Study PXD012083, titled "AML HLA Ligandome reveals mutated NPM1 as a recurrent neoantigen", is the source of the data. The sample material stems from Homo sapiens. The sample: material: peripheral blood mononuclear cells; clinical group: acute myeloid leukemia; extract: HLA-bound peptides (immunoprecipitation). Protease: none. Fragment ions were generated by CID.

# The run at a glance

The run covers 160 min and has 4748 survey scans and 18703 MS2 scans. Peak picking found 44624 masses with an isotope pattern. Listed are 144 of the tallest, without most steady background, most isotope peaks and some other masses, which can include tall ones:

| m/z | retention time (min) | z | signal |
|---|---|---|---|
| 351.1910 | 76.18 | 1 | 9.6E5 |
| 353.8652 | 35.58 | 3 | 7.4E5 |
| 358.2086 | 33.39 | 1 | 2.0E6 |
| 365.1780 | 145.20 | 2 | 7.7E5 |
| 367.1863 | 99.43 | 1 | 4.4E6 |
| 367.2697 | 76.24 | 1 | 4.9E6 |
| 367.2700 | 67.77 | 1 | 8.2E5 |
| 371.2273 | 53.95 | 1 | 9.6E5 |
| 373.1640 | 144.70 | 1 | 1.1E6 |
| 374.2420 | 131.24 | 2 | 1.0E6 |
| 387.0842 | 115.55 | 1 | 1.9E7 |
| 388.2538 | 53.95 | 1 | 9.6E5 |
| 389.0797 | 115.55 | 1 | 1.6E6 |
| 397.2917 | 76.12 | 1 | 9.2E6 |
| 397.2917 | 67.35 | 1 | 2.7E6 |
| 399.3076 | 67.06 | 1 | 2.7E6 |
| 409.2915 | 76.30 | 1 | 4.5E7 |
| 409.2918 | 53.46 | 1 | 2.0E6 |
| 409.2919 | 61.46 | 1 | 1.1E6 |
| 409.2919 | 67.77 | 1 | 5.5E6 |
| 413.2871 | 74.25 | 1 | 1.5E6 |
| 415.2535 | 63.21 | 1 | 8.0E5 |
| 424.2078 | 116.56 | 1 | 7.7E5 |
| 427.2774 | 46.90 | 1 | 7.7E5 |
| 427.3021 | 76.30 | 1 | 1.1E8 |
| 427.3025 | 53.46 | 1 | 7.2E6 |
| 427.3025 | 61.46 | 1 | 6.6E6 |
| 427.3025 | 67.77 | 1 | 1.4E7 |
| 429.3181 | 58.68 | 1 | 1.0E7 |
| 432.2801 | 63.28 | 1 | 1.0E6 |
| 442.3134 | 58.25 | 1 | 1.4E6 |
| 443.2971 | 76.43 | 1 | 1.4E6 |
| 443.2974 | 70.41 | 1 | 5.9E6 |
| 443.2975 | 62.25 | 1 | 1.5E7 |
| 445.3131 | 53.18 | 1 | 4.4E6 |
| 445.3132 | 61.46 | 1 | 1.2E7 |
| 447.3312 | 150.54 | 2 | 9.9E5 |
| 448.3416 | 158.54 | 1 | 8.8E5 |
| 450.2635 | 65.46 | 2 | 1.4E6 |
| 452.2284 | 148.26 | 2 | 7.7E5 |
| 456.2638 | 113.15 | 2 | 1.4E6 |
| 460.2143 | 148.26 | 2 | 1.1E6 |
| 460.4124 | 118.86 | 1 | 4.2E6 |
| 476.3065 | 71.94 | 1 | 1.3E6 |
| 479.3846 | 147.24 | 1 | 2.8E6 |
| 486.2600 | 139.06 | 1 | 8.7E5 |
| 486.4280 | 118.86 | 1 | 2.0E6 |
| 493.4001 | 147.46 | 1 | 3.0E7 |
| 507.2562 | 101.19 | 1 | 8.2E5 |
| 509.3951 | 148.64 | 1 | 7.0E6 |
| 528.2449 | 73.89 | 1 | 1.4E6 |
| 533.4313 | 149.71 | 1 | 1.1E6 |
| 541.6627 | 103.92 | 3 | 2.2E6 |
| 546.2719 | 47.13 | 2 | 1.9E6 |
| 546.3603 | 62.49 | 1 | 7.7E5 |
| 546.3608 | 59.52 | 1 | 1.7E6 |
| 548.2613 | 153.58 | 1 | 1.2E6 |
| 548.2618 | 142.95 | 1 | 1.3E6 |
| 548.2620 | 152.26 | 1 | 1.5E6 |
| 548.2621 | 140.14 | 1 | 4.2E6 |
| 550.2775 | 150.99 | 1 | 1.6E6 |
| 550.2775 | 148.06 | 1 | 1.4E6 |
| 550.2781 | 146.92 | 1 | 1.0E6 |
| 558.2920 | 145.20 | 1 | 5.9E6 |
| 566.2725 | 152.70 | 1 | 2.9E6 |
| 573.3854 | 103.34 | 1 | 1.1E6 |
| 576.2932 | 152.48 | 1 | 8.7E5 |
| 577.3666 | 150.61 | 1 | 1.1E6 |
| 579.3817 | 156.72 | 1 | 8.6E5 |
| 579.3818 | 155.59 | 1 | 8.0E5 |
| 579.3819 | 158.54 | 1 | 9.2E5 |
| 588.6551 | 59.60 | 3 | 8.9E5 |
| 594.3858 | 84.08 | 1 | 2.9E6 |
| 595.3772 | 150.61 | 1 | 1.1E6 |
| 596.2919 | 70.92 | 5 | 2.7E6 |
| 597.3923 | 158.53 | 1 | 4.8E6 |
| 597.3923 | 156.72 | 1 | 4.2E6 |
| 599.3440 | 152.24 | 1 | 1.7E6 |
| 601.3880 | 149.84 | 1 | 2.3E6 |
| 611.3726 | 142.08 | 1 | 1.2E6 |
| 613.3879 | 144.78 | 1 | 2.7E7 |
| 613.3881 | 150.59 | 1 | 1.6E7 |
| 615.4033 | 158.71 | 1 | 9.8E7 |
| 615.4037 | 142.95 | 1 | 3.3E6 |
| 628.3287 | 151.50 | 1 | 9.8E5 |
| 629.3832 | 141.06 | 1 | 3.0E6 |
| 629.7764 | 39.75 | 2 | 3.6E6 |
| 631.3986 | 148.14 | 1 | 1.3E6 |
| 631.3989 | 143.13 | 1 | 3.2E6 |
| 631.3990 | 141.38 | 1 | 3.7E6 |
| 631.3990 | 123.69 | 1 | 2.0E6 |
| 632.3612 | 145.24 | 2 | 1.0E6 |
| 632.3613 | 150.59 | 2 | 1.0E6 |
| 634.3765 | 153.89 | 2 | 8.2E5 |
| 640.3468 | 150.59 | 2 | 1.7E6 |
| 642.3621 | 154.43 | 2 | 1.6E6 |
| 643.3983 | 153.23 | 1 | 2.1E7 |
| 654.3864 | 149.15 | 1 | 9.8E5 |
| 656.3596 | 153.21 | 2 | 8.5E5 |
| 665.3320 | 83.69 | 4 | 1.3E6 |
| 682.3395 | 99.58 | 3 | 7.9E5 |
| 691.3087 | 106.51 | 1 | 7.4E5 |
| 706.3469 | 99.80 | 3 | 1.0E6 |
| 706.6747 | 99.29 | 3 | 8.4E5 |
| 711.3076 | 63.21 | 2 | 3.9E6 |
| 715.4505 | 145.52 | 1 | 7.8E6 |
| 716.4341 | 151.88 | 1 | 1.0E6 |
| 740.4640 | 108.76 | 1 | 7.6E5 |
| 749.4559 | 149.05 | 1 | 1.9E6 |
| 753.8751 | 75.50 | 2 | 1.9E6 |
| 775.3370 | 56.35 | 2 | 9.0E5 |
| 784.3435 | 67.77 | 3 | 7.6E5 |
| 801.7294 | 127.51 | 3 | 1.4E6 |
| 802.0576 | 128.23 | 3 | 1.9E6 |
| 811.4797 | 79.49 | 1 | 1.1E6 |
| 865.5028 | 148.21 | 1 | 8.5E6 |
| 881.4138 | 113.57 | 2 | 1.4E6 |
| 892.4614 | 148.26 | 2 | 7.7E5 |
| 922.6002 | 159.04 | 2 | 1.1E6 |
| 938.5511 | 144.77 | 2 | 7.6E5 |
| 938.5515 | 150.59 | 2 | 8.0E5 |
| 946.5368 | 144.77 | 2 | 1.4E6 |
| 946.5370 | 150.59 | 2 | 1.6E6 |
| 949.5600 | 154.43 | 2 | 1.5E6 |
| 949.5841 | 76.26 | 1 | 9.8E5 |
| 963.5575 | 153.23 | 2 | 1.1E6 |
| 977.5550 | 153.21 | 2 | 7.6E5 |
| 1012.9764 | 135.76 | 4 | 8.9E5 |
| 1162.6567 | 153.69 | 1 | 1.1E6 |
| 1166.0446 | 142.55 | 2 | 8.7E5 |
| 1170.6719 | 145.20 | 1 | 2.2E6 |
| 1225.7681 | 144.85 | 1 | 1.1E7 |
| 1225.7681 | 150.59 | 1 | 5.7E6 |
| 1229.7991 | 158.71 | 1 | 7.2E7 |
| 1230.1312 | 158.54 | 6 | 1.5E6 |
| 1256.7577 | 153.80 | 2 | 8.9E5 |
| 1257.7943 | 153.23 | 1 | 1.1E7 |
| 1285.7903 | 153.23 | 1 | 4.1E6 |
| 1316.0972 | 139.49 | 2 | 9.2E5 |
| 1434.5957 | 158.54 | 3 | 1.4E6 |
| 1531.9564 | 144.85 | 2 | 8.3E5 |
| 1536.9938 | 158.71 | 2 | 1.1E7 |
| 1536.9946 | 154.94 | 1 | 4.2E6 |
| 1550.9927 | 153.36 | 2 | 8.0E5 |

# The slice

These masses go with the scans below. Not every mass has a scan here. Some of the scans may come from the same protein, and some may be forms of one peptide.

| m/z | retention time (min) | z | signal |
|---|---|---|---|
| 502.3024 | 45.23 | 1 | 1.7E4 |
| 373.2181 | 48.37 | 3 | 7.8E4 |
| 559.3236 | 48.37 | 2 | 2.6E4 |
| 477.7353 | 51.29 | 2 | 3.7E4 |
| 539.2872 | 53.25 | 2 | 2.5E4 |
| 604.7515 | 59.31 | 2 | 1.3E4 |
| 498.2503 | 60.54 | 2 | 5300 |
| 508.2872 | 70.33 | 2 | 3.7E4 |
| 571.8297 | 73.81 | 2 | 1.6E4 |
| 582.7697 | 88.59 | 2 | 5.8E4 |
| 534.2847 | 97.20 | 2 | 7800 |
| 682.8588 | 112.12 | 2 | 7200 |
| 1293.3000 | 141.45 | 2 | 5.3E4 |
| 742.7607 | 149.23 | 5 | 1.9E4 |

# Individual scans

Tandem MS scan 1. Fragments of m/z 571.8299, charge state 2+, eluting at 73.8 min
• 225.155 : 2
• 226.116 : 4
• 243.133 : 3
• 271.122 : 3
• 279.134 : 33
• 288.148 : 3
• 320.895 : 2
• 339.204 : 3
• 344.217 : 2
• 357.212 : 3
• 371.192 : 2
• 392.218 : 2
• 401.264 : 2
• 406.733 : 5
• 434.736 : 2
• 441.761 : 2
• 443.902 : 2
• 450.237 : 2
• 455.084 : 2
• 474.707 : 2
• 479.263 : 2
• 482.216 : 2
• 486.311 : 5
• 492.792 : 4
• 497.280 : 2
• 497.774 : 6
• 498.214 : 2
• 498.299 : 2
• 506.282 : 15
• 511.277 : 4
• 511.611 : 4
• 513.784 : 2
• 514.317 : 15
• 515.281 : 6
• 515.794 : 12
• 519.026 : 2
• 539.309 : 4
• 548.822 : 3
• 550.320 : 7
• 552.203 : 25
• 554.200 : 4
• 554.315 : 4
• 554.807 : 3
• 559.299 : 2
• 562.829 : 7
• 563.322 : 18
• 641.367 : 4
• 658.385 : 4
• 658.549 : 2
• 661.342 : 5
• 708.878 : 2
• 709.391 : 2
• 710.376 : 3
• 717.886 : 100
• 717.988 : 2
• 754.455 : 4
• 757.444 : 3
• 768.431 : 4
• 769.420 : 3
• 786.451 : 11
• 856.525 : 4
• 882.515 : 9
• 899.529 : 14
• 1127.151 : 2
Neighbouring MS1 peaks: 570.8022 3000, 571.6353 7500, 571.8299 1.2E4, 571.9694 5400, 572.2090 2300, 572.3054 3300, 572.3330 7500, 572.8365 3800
Peak labels:
563.322	prec-NH3^2
506.282	b8^2
514.317	y8^2
899.529	y7
786.451	y6
882.515	b7
562.829	prec-H2O^2
497.774	b8-NH3^2
768.431	y6-H2O
226.116	b2-H2O
658.385	y5
641.367	b5
754.455	b6
769.420	y6-NH3
243.133	y2-H2O
339.204	b3-H2O
357.212	b3
371.192	y3-H2O
441.761	b7^2
497.280	b8-H2O^2
ID: DKLQRLQEL
Match confidence: very high, 99%
From: Laminin subunit beta-2 (LAMB2, P55268)

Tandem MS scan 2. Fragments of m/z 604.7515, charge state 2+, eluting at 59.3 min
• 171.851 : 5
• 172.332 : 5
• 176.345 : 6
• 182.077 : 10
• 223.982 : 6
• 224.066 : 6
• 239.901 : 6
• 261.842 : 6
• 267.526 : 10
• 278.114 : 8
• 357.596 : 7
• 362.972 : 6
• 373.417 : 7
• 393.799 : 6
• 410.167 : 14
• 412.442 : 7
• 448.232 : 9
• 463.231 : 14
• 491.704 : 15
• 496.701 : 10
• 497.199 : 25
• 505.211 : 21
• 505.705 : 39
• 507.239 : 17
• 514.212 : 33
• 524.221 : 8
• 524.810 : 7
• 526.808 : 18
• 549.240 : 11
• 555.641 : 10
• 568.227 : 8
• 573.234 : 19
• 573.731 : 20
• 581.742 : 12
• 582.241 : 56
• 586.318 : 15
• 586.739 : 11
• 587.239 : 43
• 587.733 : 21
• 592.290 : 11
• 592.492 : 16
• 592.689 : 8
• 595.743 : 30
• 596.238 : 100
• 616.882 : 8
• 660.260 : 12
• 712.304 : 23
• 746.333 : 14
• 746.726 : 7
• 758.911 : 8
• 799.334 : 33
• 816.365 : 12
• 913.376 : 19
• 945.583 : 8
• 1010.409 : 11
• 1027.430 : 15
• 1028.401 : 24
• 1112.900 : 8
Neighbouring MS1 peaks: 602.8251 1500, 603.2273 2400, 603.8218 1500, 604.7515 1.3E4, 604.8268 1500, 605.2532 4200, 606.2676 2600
Peak labels:
596.238	prec-NH3^2
505.705	b10-NH3^2
514.212	b10^2
799.334	b7
595.743	prec-H2O^2
497.199	y5
712.304	b6
505.211	b10-H2O^2
913.376	b9
1027.430	b10
410.167	y4
816.365	y7
660.260	y6
549.240	b5
1010.409	b10-NH3
278.114	b3
ID: GGYDRYSGGNY
Match confidence: very high, 99%
From: RNA-binding protein 3 (RBM3, P98179)

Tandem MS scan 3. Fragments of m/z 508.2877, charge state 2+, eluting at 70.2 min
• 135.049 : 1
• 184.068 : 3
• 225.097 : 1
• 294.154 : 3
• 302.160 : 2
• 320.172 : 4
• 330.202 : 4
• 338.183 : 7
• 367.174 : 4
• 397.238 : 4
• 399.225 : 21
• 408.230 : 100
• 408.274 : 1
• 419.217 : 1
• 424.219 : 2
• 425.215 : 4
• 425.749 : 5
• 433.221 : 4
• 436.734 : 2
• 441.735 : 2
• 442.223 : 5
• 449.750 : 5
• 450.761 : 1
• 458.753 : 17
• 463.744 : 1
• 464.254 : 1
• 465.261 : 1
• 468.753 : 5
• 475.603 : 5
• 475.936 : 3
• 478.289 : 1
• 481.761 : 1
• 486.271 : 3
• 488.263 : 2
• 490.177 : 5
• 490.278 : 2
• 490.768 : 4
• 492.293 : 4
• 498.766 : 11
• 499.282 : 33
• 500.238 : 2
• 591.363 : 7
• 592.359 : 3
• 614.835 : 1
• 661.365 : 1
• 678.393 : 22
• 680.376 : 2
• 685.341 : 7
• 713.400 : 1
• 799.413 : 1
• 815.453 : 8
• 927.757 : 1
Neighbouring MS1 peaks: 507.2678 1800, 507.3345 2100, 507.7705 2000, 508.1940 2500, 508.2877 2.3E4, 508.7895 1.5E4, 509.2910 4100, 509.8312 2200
Peak labels:
408.230	y7^2
499.282	prec-H2O^2
678.393	y6
399.225	y7-H2O^2
458.753	y8^2
815.453	y7
591.363	y5
338.183	b3
449.750	y8-H2O^2
425.749	b8^2
492.293	y4
320.172	b3-H2O
425.215	b4
397.238	b7^2
225.097	internal HS
661.365	y6-NH3
ID: VTHSVRIGF
Match confidence: very high, 99%
From: Integrin beta-7 (ITGB7, P26010)

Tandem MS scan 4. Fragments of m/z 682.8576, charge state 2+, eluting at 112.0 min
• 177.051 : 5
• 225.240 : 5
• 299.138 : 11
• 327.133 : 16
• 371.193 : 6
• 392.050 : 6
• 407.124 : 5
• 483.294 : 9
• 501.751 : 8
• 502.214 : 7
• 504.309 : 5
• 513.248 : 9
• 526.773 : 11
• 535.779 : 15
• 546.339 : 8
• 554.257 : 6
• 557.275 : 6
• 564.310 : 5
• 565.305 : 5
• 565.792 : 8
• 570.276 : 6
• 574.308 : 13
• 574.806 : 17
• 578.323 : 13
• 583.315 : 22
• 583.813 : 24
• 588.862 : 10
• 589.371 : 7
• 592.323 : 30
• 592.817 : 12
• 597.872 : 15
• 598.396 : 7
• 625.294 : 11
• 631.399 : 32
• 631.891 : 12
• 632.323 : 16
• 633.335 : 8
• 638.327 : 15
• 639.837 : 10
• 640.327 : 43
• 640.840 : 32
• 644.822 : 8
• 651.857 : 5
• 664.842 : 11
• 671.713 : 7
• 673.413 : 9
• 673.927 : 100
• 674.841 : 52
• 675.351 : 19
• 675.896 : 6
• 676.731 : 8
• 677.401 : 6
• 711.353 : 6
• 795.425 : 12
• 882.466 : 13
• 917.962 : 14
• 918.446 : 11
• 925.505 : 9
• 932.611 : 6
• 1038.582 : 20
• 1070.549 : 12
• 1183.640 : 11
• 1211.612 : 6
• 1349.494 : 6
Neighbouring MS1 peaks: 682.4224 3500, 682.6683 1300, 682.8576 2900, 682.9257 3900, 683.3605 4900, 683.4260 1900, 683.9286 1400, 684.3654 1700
Peak labels:
592.323	b10^2
583.813	b10-NH3^2
583.315	b10-H2O^2
1038.582	y9
327.133	b2
535.779	b9^2
882.466	b7
592.817	y10-NH3^2
1070.549	b9
795.425	b6
299.138	a2
526.773	b9-H2O^2
1183.640	b10
925.505	y8
554.257	b4
570.276	y5
ID: YYINKISSTLY
Match confidence: very high, 99%
From: Dolichyl-diphosphooligosaccharide--protein glycosyltransferase subunit KCP2 (KRTCAP2, Q8N6L1)

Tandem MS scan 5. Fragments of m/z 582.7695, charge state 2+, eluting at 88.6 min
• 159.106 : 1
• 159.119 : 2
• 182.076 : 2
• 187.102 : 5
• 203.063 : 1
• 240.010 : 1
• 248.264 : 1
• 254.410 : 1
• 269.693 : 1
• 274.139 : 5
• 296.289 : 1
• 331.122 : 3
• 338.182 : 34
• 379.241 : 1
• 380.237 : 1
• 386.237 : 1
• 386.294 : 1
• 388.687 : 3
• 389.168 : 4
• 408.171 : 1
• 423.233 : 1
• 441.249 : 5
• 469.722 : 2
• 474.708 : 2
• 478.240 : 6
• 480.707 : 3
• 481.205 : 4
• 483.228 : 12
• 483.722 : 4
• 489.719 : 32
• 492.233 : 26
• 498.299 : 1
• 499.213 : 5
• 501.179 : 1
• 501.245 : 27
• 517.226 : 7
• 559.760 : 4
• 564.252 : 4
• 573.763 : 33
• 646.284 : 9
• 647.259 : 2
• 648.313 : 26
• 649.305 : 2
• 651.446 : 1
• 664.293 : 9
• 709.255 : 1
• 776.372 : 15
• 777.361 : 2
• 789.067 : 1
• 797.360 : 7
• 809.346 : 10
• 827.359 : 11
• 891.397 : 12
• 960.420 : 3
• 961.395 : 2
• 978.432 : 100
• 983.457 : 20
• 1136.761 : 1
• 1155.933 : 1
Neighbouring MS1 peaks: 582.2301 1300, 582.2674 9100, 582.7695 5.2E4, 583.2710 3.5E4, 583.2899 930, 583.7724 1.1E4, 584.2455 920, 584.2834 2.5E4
Peak labels:
978.432	y7
338.182	y2
573.763	prec-H2O^2
489.719	y7^2
501.245	y3
492.233	b8^2
648.313	y4
983.457	b8
776.372	y5
891.397	y6
483.228	b8-H2O^2
827.359	b7
809.346	b7-H2O
664.293	b6
646.284	b6-H2O
517.226	b5
499.213	b5-H2O
274.139	b3
481.205	y7-NH3^2
483.722	b8-NH3^2
389.168	b4
331.122	internal SDQ
388.687	y5^2
960.420	y7-H2O
ID: SVSDQFYRY
Match confidence: very high, 99%
From: Eukaryotic translation initiation factor 5 (EIF5, P55010)

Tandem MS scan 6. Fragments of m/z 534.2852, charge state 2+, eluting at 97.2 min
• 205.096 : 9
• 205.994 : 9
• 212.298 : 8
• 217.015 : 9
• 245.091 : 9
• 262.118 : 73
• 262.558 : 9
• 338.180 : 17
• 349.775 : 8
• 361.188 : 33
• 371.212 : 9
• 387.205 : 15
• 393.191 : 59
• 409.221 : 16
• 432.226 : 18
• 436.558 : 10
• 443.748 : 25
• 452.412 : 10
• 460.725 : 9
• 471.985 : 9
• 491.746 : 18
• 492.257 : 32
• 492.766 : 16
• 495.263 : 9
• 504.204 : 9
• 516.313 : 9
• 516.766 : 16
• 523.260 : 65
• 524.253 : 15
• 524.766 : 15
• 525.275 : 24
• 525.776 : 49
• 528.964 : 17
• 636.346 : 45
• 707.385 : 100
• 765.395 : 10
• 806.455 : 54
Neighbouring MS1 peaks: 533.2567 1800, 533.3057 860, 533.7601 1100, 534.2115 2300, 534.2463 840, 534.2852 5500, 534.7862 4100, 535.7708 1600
Peak labels:
707.385	y6
262.118	b2
523.260	y4
806.455	y7
525.776	prec-NH3^2
636.346	y5
361.188	b3
443.748	b8^2
525.275	prec-H2O^2
432.226	b4
338.180	y2
409.221	y3
245.091	b2-NH3
ID: FNVALNARY
Match confidence: very high, 99%
From: Latent-transforming growth factor beta-binding protein 1 (LTBP1, Q14766)

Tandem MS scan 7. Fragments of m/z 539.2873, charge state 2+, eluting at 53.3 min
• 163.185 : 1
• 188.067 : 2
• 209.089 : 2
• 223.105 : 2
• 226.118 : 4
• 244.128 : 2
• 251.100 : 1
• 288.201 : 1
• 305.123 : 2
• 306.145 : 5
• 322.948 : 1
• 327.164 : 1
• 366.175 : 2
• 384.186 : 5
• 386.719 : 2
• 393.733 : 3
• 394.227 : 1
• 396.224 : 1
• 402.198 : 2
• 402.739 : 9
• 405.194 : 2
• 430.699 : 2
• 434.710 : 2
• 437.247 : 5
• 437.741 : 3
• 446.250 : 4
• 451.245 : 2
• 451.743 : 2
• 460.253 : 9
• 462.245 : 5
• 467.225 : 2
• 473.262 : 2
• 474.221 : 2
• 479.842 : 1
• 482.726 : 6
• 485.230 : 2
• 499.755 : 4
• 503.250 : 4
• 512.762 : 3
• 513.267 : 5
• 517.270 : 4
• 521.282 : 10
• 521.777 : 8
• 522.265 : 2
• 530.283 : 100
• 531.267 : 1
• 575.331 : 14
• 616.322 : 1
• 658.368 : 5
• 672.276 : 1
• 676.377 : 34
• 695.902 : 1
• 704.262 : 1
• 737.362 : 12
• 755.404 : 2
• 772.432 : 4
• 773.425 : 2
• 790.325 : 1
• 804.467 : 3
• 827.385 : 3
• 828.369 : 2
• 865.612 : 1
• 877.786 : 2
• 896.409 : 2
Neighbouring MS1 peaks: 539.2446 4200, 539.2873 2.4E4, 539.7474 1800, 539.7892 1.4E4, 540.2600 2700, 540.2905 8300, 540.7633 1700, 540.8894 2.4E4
Peak labels:
530.283	prec-H2O^2
676.377	y5
575.331	y4
402.739	y6^2
460.253	y7^2
437.247	b8^2
462.245	y3
384.186	b4-H2O
306.145	y2
658.368	y5-H2O
772.432	b7
503.250	b5
804.467	y6
393.733	y6-H2O^2
386.719	b7^2
244.128	internal DK
402.198	b4
451.743	y7-NH3^2
451.245	y7-H2O^2
485.230	b5-H2O
755.404	b7-NH3
394.227	y6-NH3^2
ID: GTDKTLRTW
Match confidence: very high, 99%
From: p21-activated protein kinase-interacting protein 1 (PAK1IP1, Q9NWT1)

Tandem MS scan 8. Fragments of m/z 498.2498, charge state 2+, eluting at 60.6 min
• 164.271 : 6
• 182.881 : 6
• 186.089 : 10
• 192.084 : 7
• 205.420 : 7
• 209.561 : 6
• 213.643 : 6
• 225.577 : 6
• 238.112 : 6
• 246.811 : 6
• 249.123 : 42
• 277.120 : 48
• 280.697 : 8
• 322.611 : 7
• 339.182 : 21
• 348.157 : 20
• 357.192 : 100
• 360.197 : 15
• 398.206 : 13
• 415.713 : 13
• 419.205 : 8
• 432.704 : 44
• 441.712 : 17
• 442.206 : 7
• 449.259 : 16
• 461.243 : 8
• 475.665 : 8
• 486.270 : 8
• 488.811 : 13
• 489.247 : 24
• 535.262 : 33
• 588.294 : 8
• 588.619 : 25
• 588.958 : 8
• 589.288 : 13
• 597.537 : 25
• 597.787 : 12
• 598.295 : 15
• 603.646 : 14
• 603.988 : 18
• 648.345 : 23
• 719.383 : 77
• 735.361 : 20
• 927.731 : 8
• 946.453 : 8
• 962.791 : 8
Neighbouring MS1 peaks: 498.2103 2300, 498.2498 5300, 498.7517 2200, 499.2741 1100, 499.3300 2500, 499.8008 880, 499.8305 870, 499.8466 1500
Peak labels:
719.383	y6
277.120	b2
432.704	b7^2
249.123	a2
535.262	y4
489.247	prec-H2O^2
648.345	y5
348.157	b3
735.361	b6
598.295	b5
360.197	y6^2
398.206	y3
415.713	y7-H2O^2
461.243	b4
ID: FEAIHHEL
Match confidence: very high, 99%
From: Disks large homolog 5 (DLG5, Q8TDM6)

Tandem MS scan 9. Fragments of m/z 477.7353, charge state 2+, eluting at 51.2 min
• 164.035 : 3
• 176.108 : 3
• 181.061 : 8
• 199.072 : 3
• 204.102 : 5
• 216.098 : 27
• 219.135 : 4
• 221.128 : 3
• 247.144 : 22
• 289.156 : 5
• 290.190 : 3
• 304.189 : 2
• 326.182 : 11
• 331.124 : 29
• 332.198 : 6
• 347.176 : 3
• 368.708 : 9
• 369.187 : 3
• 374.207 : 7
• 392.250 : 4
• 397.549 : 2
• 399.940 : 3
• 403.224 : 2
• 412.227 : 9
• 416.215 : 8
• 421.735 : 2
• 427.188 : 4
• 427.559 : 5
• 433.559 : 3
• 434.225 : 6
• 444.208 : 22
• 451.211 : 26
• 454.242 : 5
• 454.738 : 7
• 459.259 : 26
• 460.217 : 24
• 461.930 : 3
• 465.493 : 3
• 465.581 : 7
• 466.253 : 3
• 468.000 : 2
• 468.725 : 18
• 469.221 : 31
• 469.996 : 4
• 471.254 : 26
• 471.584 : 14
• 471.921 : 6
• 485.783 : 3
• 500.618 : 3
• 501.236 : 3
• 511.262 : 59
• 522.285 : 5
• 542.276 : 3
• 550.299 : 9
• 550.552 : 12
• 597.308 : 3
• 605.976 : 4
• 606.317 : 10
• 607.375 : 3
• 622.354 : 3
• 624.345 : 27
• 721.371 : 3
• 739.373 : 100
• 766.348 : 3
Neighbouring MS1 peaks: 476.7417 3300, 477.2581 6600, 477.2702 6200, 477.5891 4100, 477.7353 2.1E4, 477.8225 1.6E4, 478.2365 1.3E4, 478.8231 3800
Peak labels:
739.373	y7
511.262	y5
469.221	prec-NH3^2
331.124	b3
216.098	b2
624.345	y6
444.208	b4
468.725	prec-H2O^2
326.182	y3
416.215	a4
454.242	y4
766.348	b7
199.072	b2-NH3
ID: SQDLGQHGL
Match confidence: very high, 99%
From: Serglycin (SRGN, P10124)

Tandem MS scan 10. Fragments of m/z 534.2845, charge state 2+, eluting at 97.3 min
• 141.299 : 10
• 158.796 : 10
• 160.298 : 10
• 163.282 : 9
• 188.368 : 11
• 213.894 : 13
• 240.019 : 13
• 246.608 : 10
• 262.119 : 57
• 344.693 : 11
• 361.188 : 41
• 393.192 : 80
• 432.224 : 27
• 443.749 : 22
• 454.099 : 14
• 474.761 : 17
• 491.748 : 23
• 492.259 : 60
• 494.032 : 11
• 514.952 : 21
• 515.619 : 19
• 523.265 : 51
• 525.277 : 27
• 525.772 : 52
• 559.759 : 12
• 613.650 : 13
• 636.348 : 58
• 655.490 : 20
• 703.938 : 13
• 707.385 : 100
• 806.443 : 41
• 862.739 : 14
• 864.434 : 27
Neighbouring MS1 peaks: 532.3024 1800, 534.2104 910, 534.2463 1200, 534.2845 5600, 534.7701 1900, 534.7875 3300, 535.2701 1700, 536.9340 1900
The same precursor as scan 6 and at about the same time. Shared peaks include scan 6's b2, b3, b4, b8^2, y4, y5 and y6.
Peak labels:
707.385	y6
636.348	y5
262.119	b2
525.772	prec-NH3^2
523.265	y4
361.188	b3
432.224	b4
525.277	prec-H2O^2
443.749	b8^2
ID: FNVALNARY
Match confidence: very high, 99%
From: Latent-transforming growth factor beta-binding protein 1 (LTBP1, Q14766)

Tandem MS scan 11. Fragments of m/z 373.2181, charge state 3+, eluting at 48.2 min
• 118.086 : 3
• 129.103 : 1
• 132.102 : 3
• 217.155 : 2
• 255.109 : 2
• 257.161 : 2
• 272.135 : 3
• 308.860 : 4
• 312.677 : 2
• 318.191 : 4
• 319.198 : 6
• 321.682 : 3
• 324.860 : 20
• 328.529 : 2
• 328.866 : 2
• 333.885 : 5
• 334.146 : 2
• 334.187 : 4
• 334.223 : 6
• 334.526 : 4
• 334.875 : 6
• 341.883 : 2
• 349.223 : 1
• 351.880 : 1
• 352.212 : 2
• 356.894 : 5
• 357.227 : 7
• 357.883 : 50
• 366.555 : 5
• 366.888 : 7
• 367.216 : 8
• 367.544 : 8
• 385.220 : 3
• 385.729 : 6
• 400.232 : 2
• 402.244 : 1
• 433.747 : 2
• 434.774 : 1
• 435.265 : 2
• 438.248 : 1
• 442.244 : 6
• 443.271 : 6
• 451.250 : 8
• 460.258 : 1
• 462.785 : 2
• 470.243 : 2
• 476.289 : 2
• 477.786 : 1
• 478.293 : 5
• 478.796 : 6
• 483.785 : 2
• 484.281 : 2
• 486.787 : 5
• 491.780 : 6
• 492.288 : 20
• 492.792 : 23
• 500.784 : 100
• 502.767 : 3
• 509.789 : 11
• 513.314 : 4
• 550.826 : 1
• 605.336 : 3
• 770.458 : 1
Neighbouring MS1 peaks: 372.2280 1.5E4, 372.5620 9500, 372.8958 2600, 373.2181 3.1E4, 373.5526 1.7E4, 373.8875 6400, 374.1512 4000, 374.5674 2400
Peak labels:
500.784	b8^2
367.544	prec-NH3^3
451.250	b7^2
367.216	y6^2
357.227	a3
334.875	y8^3
442.244	b7-H2O^2
491.780	b8-H2O^2
385.729	b6^2
513.314	b4
118.086	y1
321.682	b5^2
272.135	b2
385.220	b3
605.336	y5
476.289	y4
217.155	y2
312.677	b5-H2O^2
255.109	b2-NH3
257.161	b4^2
770.458	b6
ID: DRLKEKMVV
Match confidence: very high, 99%
From: V-type proton ATPase subunit d 1 (ATP6V0D1, P61421)

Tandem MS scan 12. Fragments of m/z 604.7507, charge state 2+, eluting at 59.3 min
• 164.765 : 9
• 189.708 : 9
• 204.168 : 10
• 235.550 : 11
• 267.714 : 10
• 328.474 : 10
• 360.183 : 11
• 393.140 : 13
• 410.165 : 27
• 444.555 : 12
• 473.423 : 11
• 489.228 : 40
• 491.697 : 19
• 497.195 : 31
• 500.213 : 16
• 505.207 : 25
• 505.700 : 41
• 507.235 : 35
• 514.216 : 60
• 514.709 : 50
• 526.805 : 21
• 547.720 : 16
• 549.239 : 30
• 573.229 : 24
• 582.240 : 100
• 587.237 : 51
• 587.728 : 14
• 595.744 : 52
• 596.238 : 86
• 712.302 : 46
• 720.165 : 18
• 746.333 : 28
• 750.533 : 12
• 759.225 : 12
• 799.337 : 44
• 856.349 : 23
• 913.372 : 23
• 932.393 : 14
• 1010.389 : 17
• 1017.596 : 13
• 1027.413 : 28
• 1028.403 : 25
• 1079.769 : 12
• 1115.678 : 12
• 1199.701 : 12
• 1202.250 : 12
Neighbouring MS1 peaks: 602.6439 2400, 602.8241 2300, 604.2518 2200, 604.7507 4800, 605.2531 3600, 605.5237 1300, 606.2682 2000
The same precursor as scan 2 and at about the same time. Shared peaks include that scan's b5, b6, b7, b9, b10, b10^2, y4 and y5.
Peak labels:
596.238	prec-NH3^2
514.216	b10^2
595.744	prec-H2O^2
712.302	b6
799.337	b7
505.700	b10-NH3^2
497.195	y5
549.239	b5
1027.413	b10
410.165	y4
505.207	b10-H2O^2
856.349	b8
913.372	b9
1010.389	b10-NH3
547.720	y9^2
393.140	b4
ID: GGYDRYSGGNY
Match confidence: very high, 99%
From: RNA-binding protein 3 (RBM3, P98179)

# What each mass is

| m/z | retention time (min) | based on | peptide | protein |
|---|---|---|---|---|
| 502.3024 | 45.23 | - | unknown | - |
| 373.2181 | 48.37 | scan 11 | DRLKEKMVV | ATP6V0D1 |
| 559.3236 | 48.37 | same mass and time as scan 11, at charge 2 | DRLKEKMVV | ATP6V0D1 |
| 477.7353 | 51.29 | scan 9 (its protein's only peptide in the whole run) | SQDLGQHGL | SRGN (rests on one peptide) |
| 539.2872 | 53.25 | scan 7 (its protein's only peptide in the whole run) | GTDKTLRTW | PAK1IP1 (rests on one peptide) |
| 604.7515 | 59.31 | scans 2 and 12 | GGYDRYSGGNY | RBM3 |
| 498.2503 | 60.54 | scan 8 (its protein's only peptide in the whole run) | FEAIHHEL | DLG5 (rests on one peptide) |
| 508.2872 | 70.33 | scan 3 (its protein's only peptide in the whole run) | VTHSVRIGF | ITGB7 (rests on one peptide) |
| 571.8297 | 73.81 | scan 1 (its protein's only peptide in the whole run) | DKLQRLQEL | LAMB2 (rests on one peptide) |
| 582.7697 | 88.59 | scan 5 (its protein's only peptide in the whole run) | SVSDQFYRY | EIF5 (rests on one peptide) |
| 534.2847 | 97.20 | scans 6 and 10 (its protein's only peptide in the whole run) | FNVALNARY | LTBP1 (rests on one peptide) |
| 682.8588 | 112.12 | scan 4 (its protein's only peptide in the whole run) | YYINKISSTLY | KRTCAP2 (rests on one peptide) |
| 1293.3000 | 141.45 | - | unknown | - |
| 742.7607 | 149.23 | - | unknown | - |